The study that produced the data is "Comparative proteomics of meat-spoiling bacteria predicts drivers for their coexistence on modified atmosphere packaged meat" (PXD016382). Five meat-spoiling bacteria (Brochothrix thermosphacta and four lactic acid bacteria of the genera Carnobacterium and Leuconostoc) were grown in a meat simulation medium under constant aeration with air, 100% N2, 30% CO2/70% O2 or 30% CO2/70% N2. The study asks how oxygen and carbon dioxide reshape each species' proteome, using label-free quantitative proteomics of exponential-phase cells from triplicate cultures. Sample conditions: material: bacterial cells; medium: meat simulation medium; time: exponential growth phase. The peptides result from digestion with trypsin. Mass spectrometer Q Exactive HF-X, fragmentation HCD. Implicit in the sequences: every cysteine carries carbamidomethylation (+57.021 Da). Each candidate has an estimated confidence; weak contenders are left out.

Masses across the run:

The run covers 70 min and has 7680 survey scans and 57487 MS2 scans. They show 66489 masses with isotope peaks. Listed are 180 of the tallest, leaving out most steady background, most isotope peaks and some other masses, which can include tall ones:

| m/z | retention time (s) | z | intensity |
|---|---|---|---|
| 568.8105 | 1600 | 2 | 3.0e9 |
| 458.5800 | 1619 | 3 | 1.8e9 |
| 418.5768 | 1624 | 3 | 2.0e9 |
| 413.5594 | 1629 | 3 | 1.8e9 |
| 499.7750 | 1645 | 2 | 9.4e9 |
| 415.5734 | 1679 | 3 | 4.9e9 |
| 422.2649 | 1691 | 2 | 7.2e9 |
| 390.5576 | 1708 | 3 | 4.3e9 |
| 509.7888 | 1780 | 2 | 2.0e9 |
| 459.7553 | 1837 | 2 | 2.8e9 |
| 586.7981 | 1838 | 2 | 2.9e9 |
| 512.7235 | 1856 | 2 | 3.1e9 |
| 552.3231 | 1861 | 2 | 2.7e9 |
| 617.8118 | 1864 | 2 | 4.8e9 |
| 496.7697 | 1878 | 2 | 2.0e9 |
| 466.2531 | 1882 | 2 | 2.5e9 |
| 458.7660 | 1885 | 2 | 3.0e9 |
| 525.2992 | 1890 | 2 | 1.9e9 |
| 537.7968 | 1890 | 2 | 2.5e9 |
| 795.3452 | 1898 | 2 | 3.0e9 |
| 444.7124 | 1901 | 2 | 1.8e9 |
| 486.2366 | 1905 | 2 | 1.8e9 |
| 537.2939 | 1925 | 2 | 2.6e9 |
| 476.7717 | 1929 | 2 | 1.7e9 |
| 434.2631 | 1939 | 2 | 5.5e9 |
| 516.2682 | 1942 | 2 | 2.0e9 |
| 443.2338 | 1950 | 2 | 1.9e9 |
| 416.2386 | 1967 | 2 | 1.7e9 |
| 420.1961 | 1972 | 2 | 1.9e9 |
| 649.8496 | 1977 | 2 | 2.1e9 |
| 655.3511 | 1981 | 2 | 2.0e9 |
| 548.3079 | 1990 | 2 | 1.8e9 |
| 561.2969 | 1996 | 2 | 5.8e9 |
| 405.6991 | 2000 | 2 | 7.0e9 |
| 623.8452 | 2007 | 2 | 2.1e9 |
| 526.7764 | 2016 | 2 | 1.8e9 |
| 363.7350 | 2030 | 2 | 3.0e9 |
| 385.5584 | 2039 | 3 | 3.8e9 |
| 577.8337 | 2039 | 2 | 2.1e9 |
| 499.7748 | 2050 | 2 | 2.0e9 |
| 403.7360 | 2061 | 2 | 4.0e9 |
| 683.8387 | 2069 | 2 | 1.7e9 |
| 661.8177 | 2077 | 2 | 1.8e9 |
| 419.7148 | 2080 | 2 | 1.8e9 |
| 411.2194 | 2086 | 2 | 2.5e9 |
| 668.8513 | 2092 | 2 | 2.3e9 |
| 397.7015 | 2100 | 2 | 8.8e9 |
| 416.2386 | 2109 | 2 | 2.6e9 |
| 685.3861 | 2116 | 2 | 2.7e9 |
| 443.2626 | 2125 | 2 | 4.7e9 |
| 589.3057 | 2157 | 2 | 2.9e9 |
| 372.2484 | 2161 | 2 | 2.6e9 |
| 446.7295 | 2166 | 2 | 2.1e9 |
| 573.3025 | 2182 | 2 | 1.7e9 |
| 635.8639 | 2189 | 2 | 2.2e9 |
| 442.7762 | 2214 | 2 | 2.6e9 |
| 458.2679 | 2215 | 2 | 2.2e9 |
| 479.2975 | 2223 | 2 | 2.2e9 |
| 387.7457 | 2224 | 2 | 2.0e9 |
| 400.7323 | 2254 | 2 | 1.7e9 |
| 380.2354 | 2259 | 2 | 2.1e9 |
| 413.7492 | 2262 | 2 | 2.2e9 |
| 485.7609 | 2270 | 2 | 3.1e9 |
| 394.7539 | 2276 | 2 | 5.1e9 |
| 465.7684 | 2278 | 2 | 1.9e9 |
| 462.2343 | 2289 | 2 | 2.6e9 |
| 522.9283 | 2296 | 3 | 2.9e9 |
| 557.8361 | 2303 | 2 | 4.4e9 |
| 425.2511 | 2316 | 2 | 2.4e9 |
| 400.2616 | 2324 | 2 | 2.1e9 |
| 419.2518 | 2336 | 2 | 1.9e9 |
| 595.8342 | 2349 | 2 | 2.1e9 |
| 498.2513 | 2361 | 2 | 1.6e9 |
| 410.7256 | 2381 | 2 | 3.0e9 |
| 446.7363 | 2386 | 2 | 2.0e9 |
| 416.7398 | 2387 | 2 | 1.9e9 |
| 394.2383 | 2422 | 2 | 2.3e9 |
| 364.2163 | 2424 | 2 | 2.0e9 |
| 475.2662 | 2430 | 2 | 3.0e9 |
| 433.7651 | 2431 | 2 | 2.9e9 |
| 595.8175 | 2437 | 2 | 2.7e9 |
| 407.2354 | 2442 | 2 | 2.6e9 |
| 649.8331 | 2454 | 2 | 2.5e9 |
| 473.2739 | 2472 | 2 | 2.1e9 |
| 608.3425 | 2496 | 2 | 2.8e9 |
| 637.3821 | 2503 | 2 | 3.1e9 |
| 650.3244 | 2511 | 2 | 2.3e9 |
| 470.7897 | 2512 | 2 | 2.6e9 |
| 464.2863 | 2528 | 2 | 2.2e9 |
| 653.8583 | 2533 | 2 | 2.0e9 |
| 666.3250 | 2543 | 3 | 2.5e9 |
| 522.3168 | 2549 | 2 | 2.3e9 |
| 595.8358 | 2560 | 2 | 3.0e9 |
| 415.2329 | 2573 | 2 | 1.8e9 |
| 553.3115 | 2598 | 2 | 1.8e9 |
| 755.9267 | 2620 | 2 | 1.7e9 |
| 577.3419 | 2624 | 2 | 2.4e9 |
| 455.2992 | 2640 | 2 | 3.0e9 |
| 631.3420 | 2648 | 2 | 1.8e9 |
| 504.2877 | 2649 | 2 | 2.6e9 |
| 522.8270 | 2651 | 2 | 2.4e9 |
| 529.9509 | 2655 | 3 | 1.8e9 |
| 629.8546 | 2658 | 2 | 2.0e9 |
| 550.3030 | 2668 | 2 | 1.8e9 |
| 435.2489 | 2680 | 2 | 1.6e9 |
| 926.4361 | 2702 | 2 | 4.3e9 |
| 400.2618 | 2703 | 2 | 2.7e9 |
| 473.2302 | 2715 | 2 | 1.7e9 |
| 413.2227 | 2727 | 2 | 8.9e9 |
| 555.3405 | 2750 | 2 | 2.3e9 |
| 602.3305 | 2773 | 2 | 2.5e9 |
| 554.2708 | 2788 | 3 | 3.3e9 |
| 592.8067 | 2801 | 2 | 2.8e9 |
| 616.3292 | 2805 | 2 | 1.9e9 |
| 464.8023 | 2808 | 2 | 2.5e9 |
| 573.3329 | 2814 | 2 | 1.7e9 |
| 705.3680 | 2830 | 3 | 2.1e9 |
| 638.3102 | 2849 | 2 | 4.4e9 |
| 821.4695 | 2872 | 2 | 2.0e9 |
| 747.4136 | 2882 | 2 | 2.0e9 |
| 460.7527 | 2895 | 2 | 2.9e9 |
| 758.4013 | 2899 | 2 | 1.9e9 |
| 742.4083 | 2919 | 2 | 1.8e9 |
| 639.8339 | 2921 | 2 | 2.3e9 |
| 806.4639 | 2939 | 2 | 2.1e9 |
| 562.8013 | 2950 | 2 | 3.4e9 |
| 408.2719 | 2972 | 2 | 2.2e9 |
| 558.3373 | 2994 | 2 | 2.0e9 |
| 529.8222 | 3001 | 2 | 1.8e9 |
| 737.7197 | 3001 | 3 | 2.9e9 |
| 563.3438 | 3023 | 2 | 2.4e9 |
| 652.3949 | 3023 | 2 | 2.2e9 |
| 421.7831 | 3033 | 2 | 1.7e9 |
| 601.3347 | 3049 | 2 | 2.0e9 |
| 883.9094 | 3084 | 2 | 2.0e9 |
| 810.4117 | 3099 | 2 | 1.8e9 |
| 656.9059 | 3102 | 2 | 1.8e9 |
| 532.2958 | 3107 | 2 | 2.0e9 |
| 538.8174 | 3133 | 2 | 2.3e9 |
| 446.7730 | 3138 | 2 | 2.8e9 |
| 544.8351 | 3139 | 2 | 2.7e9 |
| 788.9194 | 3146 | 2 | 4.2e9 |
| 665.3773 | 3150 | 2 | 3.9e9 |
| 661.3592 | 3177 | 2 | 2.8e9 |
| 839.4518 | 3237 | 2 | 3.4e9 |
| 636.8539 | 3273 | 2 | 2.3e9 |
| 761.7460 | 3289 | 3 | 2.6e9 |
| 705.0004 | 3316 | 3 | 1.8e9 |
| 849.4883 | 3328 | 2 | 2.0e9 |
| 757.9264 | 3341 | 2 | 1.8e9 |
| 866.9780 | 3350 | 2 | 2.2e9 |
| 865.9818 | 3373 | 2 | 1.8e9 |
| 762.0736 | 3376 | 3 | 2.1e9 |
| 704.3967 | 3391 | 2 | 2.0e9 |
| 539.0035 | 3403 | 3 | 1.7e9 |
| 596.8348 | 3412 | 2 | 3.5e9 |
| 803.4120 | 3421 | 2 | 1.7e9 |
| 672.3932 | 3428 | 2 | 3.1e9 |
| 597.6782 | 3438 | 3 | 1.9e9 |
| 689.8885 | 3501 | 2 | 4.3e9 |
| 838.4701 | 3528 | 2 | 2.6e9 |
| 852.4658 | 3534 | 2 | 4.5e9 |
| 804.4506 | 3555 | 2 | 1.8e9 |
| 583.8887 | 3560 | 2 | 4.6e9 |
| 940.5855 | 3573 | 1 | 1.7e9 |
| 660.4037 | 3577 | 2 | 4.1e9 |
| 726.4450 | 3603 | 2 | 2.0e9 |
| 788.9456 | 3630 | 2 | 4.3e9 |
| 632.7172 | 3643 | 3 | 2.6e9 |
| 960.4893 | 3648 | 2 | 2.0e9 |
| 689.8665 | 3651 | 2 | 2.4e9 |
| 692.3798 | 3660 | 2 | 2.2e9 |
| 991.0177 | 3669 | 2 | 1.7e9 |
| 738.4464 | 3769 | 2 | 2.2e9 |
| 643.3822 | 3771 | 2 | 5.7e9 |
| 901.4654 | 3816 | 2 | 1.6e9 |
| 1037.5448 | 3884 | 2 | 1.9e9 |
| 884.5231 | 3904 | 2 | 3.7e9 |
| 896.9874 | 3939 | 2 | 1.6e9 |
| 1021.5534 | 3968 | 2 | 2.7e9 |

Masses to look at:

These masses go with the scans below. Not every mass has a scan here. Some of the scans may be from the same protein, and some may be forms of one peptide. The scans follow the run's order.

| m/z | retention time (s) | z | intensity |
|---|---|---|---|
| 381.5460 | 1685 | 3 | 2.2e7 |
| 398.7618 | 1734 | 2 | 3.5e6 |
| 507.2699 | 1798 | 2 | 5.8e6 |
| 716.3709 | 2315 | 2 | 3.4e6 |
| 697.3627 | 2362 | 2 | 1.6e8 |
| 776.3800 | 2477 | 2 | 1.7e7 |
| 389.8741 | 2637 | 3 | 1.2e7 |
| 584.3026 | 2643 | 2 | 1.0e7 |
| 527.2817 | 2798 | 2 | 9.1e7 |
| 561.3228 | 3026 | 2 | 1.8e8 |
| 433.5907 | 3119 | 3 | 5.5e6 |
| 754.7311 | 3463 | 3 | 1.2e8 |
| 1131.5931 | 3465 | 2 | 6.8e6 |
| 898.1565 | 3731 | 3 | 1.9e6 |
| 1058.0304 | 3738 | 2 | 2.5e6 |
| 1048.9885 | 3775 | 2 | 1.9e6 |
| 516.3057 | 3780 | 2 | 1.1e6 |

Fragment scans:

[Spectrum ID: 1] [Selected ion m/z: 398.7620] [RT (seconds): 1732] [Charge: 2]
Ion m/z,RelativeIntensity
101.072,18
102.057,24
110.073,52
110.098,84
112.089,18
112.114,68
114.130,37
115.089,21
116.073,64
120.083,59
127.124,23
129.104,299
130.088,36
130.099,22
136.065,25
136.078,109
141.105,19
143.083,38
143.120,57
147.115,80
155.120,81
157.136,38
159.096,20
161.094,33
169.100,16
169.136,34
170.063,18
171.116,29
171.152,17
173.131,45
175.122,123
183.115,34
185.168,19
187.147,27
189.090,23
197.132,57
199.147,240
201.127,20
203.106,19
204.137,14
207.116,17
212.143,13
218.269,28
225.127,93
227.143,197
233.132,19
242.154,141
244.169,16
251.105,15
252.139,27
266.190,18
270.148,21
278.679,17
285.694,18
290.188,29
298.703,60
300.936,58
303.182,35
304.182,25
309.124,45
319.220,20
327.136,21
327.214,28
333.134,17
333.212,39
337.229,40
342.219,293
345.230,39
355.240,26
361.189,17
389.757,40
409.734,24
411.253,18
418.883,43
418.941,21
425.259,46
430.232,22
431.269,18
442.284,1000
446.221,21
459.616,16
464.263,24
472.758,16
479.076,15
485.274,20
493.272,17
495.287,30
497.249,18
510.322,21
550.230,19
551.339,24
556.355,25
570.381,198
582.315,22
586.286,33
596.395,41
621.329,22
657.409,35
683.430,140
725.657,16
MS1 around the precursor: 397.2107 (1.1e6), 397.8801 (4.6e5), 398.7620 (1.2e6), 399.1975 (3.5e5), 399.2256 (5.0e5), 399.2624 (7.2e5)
Top candidate: LIQPGIR
Confidence: 45%
From: Transcriptional regulator, TetR family (C122C_1747, A0ABM9VAX0, Leuconostoc gasicomitatum), if the peptide is right
Peak identities: 101.07 [immonium Q]; 112.09 [immonium R-NH3]; 175.12 [y1]; 337.23 [b3-H2O]; 342.22 [y6²⁺]; 345.23 [y3]; 355.24 [b3]; 389.76 [precursor-H2O²⁺]; 425.26 [y4-NH3]; 442.28 [y4]; 683.43 [y6]

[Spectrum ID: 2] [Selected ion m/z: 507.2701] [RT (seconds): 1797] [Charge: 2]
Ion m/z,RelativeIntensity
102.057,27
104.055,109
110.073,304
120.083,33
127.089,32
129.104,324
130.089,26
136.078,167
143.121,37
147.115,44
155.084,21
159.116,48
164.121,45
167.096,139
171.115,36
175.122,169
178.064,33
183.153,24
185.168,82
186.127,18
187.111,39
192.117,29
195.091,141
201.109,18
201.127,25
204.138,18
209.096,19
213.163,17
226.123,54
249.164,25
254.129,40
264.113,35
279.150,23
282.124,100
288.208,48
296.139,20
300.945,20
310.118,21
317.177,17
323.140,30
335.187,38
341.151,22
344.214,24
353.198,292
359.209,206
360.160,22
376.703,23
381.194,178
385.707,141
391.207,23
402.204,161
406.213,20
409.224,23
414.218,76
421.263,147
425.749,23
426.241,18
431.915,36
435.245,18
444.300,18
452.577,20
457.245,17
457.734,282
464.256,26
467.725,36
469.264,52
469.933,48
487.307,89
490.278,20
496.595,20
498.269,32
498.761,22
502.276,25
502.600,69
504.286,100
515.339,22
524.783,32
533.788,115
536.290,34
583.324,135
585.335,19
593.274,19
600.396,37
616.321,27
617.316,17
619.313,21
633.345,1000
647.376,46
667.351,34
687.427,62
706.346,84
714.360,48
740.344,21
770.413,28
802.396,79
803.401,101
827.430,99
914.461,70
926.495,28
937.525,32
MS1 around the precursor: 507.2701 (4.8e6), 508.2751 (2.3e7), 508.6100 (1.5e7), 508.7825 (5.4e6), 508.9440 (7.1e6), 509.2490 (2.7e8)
Top candidate: VSGHPDFVR
Confidence: 99%
From: Probable butyrate kinase (buk, A0A2X0QIZ3)
Peak identities: 110.07 [immonium H]; 120.08 [immonium F]; 159.12 [a2]; 175.12 [y1]; 187.11 [b2]; 226.12 [b3-H2O]; 264.11 [internal SGH-H2O]; 282.12 [internal SGH]; 317.18 [y5²⁺]; 353.20 [a4]; 360.16 [internal PDF]; 376.70 [y6-H2O²⁺]; 381.19 [b4]; 385.71 [y6²⁺]; 414.22 [y7²⁺]; 421.26 [y3]; 457.73 [y8²⁺]; 498.27 [precursor-H2O²⁺]; 498.76 [precursor-NH3²⁺]; 536.29 [y4]; 593.27 [b6]; 616.32 [y5-NH3]; 633.35 [y5]; 740.34 [b7]; 770.41 [y6]; 827.43 [y7]; 914.46 [y8]

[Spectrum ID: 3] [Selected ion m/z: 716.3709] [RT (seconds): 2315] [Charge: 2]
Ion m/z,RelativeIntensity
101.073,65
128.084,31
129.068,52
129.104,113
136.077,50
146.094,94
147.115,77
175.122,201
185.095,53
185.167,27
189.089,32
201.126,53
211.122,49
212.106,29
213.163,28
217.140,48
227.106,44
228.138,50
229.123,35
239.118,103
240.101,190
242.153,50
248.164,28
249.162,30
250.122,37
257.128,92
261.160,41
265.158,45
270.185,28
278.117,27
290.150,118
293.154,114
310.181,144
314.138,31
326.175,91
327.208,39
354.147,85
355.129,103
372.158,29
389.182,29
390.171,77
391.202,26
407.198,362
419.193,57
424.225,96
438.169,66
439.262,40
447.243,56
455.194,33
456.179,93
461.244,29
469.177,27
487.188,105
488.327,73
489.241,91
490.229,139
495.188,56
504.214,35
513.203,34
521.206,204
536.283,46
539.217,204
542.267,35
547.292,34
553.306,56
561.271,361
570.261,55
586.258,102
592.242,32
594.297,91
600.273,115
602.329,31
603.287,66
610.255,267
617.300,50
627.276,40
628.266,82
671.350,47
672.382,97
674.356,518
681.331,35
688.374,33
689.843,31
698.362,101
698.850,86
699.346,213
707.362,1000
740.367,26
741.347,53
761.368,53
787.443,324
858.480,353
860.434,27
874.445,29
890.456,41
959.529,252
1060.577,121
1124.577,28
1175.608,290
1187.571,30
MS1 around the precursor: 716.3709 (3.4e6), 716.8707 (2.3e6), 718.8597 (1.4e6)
Top candidate: QQDTTAIIAAEDR
Confidence: 99%
From: Tyrosine--tRNA ligase (tyrS, A0A1D2LXI2)
Peak identities: 101.07 [a1]; 175.12 [y1]; 239.12 [b2-H2O]; 240.10 [b2-NH3]; 257.13 [b2]; 290.15 [y2]; 354.15 [b3-H2O]; 355.13 [b3-NH3]; 372.16 [b3]; 419.19 [y3]; 455.19 [b4-H2O]; 456.18 [b4-NH3]; 490.23 [y4]; 561.27 [y5]; 627.28 [b6-H2O]; 628.27 [b6-NH3]; 674.36 [y6]; 707.36 [precursor-H2O²⁺]; 740.37 [b7-H2O]; 741.35 [b7-NH3]; 787.44 [y7]; 858.48 [y8]; 959.53 [y9]; 1060.58 [y10]; 1124.58 [b11-H2O]; 1175.61 [y11]

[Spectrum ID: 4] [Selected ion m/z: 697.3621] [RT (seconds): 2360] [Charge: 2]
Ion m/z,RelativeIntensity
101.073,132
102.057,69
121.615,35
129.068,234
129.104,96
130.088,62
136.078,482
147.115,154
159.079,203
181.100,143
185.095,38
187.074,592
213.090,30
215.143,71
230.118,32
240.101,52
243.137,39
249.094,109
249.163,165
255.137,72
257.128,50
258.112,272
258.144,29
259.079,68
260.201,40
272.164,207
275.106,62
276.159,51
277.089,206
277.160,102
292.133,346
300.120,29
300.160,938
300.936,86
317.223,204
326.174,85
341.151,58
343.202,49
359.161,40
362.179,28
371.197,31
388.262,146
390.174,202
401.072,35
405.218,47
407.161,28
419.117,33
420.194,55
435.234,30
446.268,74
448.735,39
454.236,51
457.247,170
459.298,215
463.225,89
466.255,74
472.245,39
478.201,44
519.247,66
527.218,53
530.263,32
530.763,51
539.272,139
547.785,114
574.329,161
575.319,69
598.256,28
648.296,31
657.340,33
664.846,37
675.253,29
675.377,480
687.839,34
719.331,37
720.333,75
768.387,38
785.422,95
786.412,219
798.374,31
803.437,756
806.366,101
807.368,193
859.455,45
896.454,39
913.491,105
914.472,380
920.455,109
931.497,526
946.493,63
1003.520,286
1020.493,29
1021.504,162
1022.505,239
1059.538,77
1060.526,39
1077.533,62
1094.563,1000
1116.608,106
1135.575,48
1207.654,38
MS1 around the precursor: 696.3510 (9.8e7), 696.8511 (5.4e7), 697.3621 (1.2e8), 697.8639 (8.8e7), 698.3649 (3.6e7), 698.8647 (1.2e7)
Top candidate: DAIYQQTDAAGLK
Confidence: 99%
From: Tyrosine--tRNA ligase (tyrS, A0A1D2LXI2)
Peak identities: 101.07 [immonium Q]; 129.10 [y1-H2O]; 130.09 [y1-NH3]; 136.08 [immonium Y]; 147.12 [y1]; 159.08 [a2]; 187.07 [b2]; 230.12 [internal QT]; 249.16 [internal IY-CO]; 257.13 [internal QQ]; 260.20 [y2]; 272.16 [a3]; 277.16 [internal IY]; 292.13 [internal YQ]; 300.16 [b3]; 317.22 [y3]; 359.16 [internal TDAA]; 388.26 [y4]; 405.22 [internal IYQ]; 420.19 [internal YQQ]; 457.25 [y9-H2O²⁺]; 459.30 [y5]; 463.23 [b4]; 466.26 [y9²⁺]; 539.27 [y10-NH3²⁺]; 547.79 [y10²⁺]; 574.33 [y6]; 675.38 [y7]; 785.42 [y8-H2O]; 786.41 [y8-NH3]; 803.44 [y8]; 913.49 [y9-H2O]; 914.47 [y9-NH3]; 931.50 [y9]; 1077.53 [y10-NH3]; 1094.56 [y10]; 1207.65 [y11]
Looks chimeric with: GAEITISAEGADEK, 2+, precursor 695.85. Ions: 129.07 [b2]; 258.11 [b3]; 276.16 [y2]; 371.20 [b4]; 472.25 [b5]; 519.25 [y5]; 648.30 [y6]; 719.33 [y7]; 806.37 [y8]; 1020.49 [y10]

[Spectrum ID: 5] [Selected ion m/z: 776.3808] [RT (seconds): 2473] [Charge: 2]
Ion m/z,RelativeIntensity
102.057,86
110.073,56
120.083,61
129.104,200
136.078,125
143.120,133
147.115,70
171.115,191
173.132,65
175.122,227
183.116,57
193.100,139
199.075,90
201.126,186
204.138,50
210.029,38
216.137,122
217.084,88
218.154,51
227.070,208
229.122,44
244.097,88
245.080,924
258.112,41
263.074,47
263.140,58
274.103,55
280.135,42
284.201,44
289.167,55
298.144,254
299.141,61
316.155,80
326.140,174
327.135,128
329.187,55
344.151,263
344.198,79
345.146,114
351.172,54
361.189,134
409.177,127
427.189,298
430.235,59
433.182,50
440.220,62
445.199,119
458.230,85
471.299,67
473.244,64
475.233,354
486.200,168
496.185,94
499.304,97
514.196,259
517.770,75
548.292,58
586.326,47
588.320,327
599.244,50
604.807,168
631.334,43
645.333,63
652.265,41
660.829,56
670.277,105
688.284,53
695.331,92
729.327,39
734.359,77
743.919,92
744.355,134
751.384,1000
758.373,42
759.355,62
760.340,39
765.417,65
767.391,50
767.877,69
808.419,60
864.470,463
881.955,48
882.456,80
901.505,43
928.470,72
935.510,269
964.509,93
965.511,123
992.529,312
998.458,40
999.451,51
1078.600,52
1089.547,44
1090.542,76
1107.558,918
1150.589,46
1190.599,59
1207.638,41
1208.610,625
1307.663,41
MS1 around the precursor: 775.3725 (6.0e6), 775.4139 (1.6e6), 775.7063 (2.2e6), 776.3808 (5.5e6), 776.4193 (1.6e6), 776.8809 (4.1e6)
Top candidate: EDVTN(+0.98)GAIYINGER
Confidence: 99%
From: Tyrosine--tRNA ligase (tyrS, A0A1D2LXI2)
Peak identities: 102.06 [a1]; 136.08 [immonium Y]; 173.13 [internal VT-CO]; 175.12 [y1]; 183.12 [internal VT-H2O]; 201.13 [internal VT]; 217.08 [a2]; 227.07 [b2-H2O]; 244.10 [internal N(+0.98)GA]; 245.08 [b2]; 316.16 [a3]; 326.14 [b3-H2O]; 344.15 [b3]; 345.15 [internal TN(+0.98)GA]; 361.19 [y3]; 427.19 [b4-H2O]; 445.20 [b4]; 475.23 [y4]; 588.32 [y5]; 599.24 [b6-H2O]; 604.81 [y11²⁺]; 645.33 [y12-H2O²⁺]; 670.28 [b7-H2O]; 688.28 [b7]; 734.36 [y6-NH3]; 751.38 [y6]; 864.47 [y7]; 935.51 [y8]; 992.53 [y9]; 1089.55 [y10-H2O]; 1090.54 [y10-NH3]; 1107.56 [y10]; 1190.60 [y11-H2O]; 1208.61 [y11]

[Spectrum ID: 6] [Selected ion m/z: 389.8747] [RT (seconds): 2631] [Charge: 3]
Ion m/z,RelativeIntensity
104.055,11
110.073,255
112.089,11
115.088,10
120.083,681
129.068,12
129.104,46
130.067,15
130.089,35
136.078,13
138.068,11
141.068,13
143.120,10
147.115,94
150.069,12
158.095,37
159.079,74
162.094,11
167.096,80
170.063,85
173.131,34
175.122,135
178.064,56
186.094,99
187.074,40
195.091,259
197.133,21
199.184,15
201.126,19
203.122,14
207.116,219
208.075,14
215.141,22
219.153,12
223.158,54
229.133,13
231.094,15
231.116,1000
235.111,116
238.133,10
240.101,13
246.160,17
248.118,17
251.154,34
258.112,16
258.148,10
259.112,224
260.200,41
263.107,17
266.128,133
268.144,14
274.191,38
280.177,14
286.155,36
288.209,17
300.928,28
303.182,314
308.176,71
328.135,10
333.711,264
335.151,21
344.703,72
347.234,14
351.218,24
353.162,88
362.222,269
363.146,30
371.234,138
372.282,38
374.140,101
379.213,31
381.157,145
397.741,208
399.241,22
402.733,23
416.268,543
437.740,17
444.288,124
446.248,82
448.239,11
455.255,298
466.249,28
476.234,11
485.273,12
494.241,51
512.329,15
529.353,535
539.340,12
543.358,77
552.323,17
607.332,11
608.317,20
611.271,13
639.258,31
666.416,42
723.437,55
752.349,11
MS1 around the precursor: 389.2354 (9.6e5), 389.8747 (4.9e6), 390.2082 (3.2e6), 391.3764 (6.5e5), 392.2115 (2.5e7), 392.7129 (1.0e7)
Top candidate: (-18.01)-EFDAGHILGAR
Confidence: 75%
From: Putative sulfur transferase (yqhL, A0A2X0QVP0), if the peptide is right
Peak identities: 110.07 [immonium H]; 112.09 [immonium R-NH3]; 120.08 [immonium F]; 129.07 [internal AG]; 158.10 [y1-NH3]; 159.08 [internal DA-CO]; 167.10 [internal GH-CO]; 175.12 [y1]; 187.07 [internal DA]; 195.09 [internal GH]; 223.16 [internal HI-CO]; 229.13 [y2-NH3]; 231.12 [a2]; 235.11 [internal FD-CO]; 246.16 [y2]; 251.15 [internal HI]; 259.11 [b2]; 263.11 [internal FD]; 266.13 [internal AGH]; 286.16 [y3-NH3]; 303.18 [y3]; 308.18 [internal GHI]; 333.71 [y6²⁺]; 362.22 [y7²⁺]; 374.14 [b3]; 379.21 [internal AGHI]; 381.16 [internal DAGH]; 397.74 [y8²⁺]; 399.24 [y4-NH3]; 416.27 [y4]; 446.25 [y9-H2O²⁺]; 455.26 [y9²⁺]; 512.33 [y5-NH3]; 529.35 [y5]; 639.26 [b6]; 666.42 [y6]; 723.44 [y7]; 752.35 [b7]

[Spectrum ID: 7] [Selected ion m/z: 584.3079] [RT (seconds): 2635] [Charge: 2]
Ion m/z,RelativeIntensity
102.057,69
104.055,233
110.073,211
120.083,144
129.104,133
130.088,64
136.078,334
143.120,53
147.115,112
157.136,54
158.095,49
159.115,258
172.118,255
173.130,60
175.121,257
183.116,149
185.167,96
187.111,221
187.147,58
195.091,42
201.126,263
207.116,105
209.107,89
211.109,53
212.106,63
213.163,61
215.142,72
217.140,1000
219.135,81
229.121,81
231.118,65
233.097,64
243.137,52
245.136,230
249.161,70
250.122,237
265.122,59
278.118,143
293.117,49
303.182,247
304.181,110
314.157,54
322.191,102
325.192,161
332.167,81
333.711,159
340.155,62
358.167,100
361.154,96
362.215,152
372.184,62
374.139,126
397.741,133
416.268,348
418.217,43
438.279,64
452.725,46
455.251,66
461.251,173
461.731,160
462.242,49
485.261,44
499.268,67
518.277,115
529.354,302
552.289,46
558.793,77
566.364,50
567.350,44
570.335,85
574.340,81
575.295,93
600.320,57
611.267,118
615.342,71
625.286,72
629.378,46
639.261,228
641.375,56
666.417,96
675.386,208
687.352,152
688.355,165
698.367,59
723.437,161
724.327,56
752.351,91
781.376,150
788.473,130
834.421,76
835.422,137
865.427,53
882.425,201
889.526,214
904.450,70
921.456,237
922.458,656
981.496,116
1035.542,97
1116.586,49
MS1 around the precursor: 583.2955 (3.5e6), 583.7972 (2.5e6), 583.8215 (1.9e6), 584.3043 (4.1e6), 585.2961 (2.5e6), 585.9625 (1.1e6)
Top candidate: (-18.01)-EFDAGHILGAR
Confidence: 75%
From: Putative sulfur transferase (yqhL, A0A2X0QVP0), if the peptide is right
Peak identities: 102.06 [immonium E]; 110.07 [immonium H]; 120.08 [immonium F]; 158.10 [y1-NH3]; 175.12 [y1]; 231.12 [a2]; 303.18 [y3]; 333.71 [y6²⁺]; 374.14 [b3]; 397.74 [y8²⁺]; 416.27 [y4]; 452.73 [b9-H2O²⁺]; 455.25 [y9²⁺]; 461.73 [b9²⁺]; 529.35 [y5]; 611.27 [a6]; 639.26 [b6]; 666.42 [y6]; 723.44 [y7]; 752.35 [b7]; 865.43 [b8]; 904.45 [b9-H2O]; 922.46 [b9]

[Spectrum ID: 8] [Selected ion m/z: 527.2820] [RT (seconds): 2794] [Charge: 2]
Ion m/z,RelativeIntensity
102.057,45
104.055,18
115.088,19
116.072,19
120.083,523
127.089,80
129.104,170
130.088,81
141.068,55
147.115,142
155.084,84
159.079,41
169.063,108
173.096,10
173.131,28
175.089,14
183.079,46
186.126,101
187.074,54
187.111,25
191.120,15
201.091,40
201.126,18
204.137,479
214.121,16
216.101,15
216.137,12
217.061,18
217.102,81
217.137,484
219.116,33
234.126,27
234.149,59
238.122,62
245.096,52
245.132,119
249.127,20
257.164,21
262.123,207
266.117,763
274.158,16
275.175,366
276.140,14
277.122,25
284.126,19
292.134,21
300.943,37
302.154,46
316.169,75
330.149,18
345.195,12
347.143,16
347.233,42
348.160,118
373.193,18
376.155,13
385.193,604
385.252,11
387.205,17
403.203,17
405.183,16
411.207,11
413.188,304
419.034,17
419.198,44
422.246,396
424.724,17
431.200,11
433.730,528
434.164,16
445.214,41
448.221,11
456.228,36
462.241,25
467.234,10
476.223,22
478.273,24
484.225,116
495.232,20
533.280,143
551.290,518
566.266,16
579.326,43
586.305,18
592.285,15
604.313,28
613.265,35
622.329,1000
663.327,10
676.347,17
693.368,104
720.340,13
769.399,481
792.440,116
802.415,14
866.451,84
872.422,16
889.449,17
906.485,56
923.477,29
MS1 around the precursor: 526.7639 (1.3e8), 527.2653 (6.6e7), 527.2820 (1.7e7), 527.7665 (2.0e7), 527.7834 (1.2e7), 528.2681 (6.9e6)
Top candidate: FNVNTMLSK
Confidence: 99%
From: Tyrosine--tRNA ligase (tyrS, A0A1D2LXI2)
Peak identities: 104.06 [immonium M]; 120.08 [immonium F]; 129.10 [y1-H2O]; 130.09 [y1-NH3]; 147.12 [y1]; 216.14 [y2-H2O]; 234.13 [a2]; 234.15 [y2]; 245.10 [b2-NH3]; 262.12 [b2]; 347.23 [y3]; 478.27 [y4]; 579.33 [y5]; 676.35 [y6-NH3]; 693.37 [y6]; 792.44 [y7]; 889.45 [y8-NH3]; 906.49 [y8]
Looks chimeric with: EGPFAEFAGK, 2+, precursor 526.76. Ions: 187.07 [b2]; 204.14 [y2]; 275.18 [y3]; 284.13 [b3]; 422.25 [y4]; 431.20 [b4]; 551.29 [y5]; 622.33 [y6]; 769.40 [y7]; 866.45 [y8]; 923.48 [y9]

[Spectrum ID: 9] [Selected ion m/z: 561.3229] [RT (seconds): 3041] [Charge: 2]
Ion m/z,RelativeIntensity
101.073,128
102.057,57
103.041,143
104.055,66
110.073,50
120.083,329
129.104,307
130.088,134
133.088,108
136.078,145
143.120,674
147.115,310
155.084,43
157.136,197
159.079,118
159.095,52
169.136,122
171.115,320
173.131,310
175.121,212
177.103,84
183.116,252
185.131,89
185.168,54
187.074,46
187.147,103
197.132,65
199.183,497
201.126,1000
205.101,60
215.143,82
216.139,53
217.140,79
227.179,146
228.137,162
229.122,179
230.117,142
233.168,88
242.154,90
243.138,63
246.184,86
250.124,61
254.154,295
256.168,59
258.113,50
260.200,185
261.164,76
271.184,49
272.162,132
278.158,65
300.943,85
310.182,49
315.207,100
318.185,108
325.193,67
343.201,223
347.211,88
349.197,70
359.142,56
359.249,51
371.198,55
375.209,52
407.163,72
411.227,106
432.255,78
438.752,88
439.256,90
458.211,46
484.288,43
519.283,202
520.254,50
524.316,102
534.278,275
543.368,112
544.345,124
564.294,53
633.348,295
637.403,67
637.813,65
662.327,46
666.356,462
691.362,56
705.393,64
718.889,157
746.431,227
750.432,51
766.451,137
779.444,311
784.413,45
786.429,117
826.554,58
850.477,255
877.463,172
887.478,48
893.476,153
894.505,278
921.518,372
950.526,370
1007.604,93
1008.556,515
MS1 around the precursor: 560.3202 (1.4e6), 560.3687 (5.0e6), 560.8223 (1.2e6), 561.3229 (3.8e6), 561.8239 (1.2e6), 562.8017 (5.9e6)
Top candidate: ISAALFSGDIK
Confidence: 99%
From: Tyrosine--tRNA ligase (tyrS, A0A1D2LXI2)
Peak identities: 120.08 [immonium F]; 129.10 [y1-H2O]; 130.09 [y1-NH3]; 147.12 [y1]; 173.13 [a2]; 183.12 [b2-H2O]; 201.13 [b2]; 230.12 [internal SAA]; 254.15 [b3-H2O]; 256.17 [internal AAL]; 260.20 [y2]; 272.16 [b3]; 315.21 [a4]; 325.19 [b4-H2O]; 343.20 [b4]; 407.16 [internal FSGD]; 432.26 [y4]; 519.28 [y5]; 666.36 [y6]; 779.44 [y7]; 850.48 [y8]; 921.52 [y9]; 1008.56 [y10]
Looks chimeric with: AVGFLVGQAMK, 2+, precursor 560.82. Ions: 171.12 [b2]; 228.14 [b3]; 278.16 [y2]; 349.20 [y3]; 375.21 [b4]; 534.28 [y5]; 633.35 [y6]; 746.43 [y7]; 950.53 [y9]

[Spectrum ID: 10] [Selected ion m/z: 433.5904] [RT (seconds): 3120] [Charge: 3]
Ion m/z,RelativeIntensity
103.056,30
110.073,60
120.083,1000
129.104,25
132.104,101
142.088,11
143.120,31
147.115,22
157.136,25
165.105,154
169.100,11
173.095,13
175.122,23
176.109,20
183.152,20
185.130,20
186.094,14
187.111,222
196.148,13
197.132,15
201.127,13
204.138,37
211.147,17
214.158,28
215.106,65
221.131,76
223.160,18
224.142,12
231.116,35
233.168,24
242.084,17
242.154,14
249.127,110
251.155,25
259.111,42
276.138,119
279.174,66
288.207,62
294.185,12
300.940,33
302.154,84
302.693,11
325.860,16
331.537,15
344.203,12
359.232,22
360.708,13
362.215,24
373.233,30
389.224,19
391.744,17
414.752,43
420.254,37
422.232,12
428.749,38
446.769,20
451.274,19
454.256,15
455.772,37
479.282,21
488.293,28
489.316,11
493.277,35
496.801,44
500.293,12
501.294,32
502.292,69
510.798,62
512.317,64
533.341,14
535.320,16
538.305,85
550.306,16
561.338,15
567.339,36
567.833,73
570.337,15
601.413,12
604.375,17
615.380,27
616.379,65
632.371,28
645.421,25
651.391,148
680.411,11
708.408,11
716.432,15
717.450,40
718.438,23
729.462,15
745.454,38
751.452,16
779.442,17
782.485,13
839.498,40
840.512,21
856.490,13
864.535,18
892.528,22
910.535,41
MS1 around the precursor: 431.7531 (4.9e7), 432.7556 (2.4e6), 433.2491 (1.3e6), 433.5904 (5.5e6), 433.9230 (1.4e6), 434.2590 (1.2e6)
Top candidate: FQLAGHRPIFL
Confidence: 99%
From: Tyrosine--tRNA ligase (tyrS, A0A1D2LXI2)
Peak identities: 110.07 [immonium H]; 120.08 [immonium F]; 132.10 [y1]; 157.14 [internal LA-CO]; 183.15 [internal PI-CO]; 185.13 [internal LA]; 211.15 [internal PI]; 214.16 [internal QL-CO]; 242.15 [internal QL]; 259.11 [b2-NH3]; 276.14 [b2]; 279.17 [y2]; 389.22 [b3]; 391.74 [y6²⁺]; 420.25 [y7²⁺]; 422.23 [internal AGHR]; 454.26 [b8²⁺]; 455.77 [y8²⁺]; 489.32 [y4]; 510.80 [b9²⁺]; 512.32 [y9²⁺]; 567.83 [y10-NH3²⁺]; 645.42 [y5]; 782.49 [y6]; 839.50 [y7]; 910.54 [y8]

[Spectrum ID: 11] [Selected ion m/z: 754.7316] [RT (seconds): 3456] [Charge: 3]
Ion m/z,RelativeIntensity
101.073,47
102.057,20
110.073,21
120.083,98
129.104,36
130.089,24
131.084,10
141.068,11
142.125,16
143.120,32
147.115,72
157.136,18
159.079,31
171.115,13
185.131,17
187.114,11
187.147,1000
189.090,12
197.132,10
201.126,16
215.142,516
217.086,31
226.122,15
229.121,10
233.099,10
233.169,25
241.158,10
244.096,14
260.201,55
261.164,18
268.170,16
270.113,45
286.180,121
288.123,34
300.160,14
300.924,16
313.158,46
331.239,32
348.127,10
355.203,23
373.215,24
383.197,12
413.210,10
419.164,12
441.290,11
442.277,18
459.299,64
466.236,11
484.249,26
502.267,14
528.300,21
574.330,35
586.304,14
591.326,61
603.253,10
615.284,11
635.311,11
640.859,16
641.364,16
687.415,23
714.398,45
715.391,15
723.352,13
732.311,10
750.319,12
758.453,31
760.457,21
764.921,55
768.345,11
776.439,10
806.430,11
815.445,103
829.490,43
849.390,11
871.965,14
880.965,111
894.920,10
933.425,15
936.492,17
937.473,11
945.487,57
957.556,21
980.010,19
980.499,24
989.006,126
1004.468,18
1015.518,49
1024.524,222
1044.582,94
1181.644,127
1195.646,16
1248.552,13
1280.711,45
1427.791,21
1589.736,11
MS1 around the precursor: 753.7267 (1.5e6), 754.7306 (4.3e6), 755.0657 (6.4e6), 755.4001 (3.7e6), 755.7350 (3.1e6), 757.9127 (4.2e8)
Top candidate: TLASEMTTFVHSQAALDQAIK
Confidence: 99%
From: Tyrosine--tRNA ligase (tyrS, A0A1D2LXI2)
Peak identities: 101.07 [immonium Q]; 102.06 [immonium E]; 110.07 [immonium H]; 120.08 [immonium F]; 129.10 [y1-H2O]; 130.09 [y1-NH3]; 131.08 [internal AS-CO]; 141.07 [internal AS-H2O]; 147.12 [y1]; 157.14 [internal LA-CO]; 159.08 [internal AS]; 185.13 [internal LA]; 187.15 [a2]; 189.09 [internal SE-CO]; 197.13 [b2-H2O]; 201.13 [internal LD-CO]; 215.14 [b2]; 217.09 [internal SE]; 229.12 [internal LD]; 233.10 [internal MT]; 244.10 [internal DQ]; 260.20 [y2]; 268.17 [b3-H2O]; 270.11 [internal ASE-H2O]; 286.18 [b3]; 288.12 [internal ASE]; 300.16 [internal ALD]; 331.24 [y3]; 348.13 [internal SEM]; 355.20 [b4-H2O]; 373.22 [b4]; 419.16 [internal ASEM]; 441.29 [y4-H2O]; 442.28 [y4-NH3]; 459.30 [y4]; 484.25 [b5-H2O]; 574.33 [y5]; 591.33 [y11²⁺]; 615.28 [b6-H2O]; 640.86 [y12²⁺]; 641.36 [y12²⁺ 13C]; 687.42 [y6]; 714.40 [y13²⁺]; 758.45 [y7]; 764.92 [y14²⁺]; 815.45 [y15²⁺]; 829.49 [y8]; 871.97 [y16-H2O²⁺]; 880.97 [y16²⁺]; 936.49 [y17-H2O²⁺]; 945.49 [y17²⁺]; 957.56 [y9]; 980.50 [y18-NH3²⁺]; 989.01 [y18²⁺]; 1015.52 [y19-H2O²⁺]; 1024.52 [y19²⁺]; 1044.58 [y10]; 1181.64 [y11]; 1280.71 [y12]; 1427.79 [y13]

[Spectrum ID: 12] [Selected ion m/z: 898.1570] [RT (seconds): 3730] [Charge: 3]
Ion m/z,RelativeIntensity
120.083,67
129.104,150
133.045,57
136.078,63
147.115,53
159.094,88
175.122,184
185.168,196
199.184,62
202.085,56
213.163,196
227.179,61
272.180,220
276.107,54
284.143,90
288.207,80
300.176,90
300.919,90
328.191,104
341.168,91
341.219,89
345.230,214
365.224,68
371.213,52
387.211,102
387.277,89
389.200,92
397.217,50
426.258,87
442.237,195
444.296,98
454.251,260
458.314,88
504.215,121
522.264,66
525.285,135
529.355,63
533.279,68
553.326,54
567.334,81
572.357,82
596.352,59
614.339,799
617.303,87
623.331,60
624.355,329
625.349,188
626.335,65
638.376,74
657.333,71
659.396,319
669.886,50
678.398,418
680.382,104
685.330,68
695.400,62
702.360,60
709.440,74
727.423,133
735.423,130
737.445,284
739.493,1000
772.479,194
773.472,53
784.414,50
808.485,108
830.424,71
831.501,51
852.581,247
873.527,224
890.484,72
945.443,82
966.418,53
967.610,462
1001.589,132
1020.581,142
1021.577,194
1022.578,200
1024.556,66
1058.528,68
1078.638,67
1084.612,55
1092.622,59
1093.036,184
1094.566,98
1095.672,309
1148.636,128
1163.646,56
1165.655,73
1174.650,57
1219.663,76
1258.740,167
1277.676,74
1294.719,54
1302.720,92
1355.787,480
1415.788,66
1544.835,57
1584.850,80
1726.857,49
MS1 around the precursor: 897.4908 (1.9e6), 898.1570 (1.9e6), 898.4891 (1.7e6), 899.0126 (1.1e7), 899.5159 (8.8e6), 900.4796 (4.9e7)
Top candidate: WIAPIHIVEDQLEM(+15.99)QTLSQVGLR
Confidence: 99%
From: Probable butyrate kinase (buk, A0A2X0QIZ3)
Peak identities: 159.09 [immonium W]; 175.12 [y1]; 272.18 [a2]; 288.21 [y2]; 300.18 [b2]; 345.23 [y3]; 371.21 [b3]; 444.30 [y4]; 572.36 [y5]; 659.40 [y6]; 772.48 [y7]; 831.50 [b7]; 873.53 [y8]; 1001.59 [y9]; 1148.64 [y10]; 1174.65 [b10]; 1277.68 [y11]; 1415.79 [b12]; 1544.84 [b13]

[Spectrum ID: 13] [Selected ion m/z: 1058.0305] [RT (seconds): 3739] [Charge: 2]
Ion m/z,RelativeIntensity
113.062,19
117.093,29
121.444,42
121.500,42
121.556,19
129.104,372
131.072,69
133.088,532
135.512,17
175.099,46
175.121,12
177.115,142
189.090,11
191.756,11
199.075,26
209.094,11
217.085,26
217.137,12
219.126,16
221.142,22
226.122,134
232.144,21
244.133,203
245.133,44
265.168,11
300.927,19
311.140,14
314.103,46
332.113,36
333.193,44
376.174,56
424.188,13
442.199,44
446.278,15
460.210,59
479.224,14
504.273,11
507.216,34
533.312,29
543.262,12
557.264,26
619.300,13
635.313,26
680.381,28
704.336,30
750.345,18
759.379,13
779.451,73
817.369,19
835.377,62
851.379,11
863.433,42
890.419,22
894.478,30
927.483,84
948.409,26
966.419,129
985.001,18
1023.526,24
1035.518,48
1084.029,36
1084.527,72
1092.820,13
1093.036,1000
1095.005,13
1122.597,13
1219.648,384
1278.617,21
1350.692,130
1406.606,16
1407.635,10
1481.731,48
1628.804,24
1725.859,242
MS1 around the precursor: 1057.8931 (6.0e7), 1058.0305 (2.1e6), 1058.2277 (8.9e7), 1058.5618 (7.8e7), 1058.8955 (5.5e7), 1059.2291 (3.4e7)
Top candidate: QGGFLGYLGTDSLTDVEWR as its M+1 isotope
Confidence: 25%
From: Probable butyrate kinase (buk, A0A2X0QIZ3), if the peptide is right
Peak identities: 175.12 [y1]; 543.26 [b6-NH3]; 704.34 [y5]; 1278.62 [y11]

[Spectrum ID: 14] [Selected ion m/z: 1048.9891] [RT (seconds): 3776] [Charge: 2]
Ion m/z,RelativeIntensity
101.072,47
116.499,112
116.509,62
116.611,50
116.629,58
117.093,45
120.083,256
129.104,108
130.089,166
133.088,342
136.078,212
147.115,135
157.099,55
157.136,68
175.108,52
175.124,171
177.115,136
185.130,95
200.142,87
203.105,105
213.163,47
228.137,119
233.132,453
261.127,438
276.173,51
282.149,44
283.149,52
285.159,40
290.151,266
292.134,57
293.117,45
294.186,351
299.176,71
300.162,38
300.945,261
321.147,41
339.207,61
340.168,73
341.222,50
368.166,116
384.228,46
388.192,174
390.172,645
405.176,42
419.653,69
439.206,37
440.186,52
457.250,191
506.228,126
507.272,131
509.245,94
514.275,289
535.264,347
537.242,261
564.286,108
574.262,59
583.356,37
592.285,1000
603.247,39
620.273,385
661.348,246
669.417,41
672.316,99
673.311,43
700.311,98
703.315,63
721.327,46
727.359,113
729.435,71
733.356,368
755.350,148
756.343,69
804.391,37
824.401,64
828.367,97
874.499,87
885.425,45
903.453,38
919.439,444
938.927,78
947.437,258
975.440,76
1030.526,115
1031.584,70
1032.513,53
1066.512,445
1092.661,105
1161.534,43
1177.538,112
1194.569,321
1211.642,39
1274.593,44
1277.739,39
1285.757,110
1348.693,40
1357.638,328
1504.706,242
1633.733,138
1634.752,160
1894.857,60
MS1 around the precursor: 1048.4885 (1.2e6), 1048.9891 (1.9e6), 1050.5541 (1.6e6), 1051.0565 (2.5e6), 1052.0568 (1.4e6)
Top candidate: TTPYEFYQFWLNTDDR as its M+1 isotope
Confidence: 99%
From: Tyrosine--tRNA ligase (tyrS, A0A1D2LXI2)
Peak identities: 101.07 [immonium Q]; 120.08 [immonium F]; 136.08 [immonium Y]; 175.11 [a2]; 175.12 [y1]; 203.11 [b2]; 282.15 [b3-H2O]; 290.15 [y2]; 300.16 [b3]; 390.17 [internal PYE]; 405.18 [y3]; 439.21 [internal FYQ]; 440.19 [internal YEF]; 506.23 [y4]; 537.24 [internal PYEF]; 574.26 [b5-H2O]; 603.25 [y5-NH3]; 620.27 [y5]; 700.31 [internal PYEFY]; 721.33 [b6-H2O]; 733.36 [y6]; 828.37 [internal PYEFYQ]; 919.44 [y7]; 938.93 [y14-NH3²⁺]; 947.44 [y14²⁺]; 1066.51 [y8]; 1177.54 [b9]; 1194.57 [y9]; 1357.64 [y10]; 1504.71 [y11]

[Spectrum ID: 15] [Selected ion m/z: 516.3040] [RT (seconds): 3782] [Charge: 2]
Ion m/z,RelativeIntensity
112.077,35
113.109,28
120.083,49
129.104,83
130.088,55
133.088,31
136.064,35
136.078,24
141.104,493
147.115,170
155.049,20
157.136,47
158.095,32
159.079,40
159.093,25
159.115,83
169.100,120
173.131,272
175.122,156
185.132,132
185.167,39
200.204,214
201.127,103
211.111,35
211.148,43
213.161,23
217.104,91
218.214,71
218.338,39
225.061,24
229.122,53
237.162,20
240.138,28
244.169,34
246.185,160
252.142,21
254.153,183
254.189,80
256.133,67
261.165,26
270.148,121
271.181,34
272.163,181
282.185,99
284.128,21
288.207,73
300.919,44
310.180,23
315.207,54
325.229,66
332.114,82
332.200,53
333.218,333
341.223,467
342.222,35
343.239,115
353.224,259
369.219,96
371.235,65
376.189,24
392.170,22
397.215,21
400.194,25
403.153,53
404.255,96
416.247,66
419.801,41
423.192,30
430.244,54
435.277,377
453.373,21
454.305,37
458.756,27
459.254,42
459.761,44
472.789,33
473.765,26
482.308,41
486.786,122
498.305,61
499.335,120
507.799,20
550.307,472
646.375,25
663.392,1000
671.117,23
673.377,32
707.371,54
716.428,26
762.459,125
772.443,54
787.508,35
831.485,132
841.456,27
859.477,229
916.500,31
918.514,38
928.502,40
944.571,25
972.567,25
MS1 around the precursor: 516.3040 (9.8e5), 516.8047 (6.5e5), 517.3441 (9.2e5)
Top candidate: SLS(-18.01)VLDFLR
Confidence: 90%
From: Tyrosine--tRNA ligase (tyrS, A0A1D2LXI2)
Peak identities: 120.08 [immonium F]; 158.10 [y1-NH3]; 173.13 [a2]; 175.12 [y1]; 201.13 [b2]; 270.15 [b3]; 271.18 [y2-NH3]; 282.19 [internal LS(-18.01)V]; 288.21 [y2]; 332.20 [y5²⁺]; 341.22 [a4]; 369.22 [b4]; 376.19 [internal LDF]; 397.22 [internal S(-18.01)VLD]; 416.25 [y7²⁺]; 435.28 [y3]; 472.79 [y8²⁺]; 482.31 [b5]; 550.31 [y4]; 663.39 [y5]; 762.46 [y6]; 831.49 [y7]; 944.57 [y8]

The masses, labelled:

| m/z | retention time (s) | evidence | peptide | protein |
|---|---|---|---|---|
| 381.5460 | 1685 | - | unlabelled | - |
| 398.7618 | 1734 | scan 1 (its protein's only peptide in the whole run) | LIQPGIR (only a guess) | Transcriptional regulator, TetR family (A0ABM9VAX0), if the peptide is right (rests on one peptide) |
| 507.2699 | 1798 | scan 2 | VSGHPDFVR | buk |
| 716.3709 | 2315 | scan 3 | QQDTTAIIAAEDR | tyrS |
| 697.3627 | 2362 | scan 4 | DAIYQQTDAAGLK | tyrS |
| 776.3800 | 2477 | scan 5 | EDVTN(+0.98)GAIYINGER | tyrS |
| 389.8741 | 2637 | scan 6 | (-18.01)-EFDAGHILGAR (uncertain) | yqhL, if the peptide is right |
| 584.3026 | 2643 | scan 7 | (-18.01)-EFDAGHILGAR (uncertain) | yqhL, if the peptide is right |
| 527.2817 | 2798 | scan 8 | FNVNTMLSK | tyrS |
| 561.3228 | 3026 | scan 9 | ISAALFSGDIK | tyrS |
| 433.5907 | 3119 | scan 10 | FQLAGHRPIFL | tyrS |
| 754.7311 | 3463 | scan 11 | TLASEMTTFVHSQAALDQAIK | tyrS |
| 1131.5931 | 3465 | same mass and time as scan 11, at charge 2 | TLASEMTTFVHSQAALDQAIK | tyrS |
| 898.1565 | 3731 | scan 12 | WIAPIHIVEDQLEM(+15.99)QTLSQVGLR | buk |
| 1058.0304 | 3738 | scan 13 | QGGFLGYLGTDSLTDVEWR as its M+1 isotope (only a guess) | buk, if the peptide is right |
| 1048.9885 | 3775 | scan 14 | TTPYEFYQFWLNTDDR as its M+1 isotope | tyrS |
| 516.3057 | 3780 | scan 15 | SLS(-18.01)VLDFLR | tyrS |

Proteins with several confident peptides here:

- Scans 2 and 12: 2 peptides of Probable butyrate kinase (buk, A0A2X0QIZ3). These scans cover residues 152-160 and 331-353 of its 373 residues. Scan 13 may belong here too.
- Scans 3, 4, 5, 8, 9, 10, 11, 14 and 15: 9 peptides of Tyrosine--tRNA ligase (tyrS, A0A1D2LXI2). These scans cover residues 11-23, 58-68, 128-136, 142-150, 246-261, 297-328 and 373-399 of its 420 residues.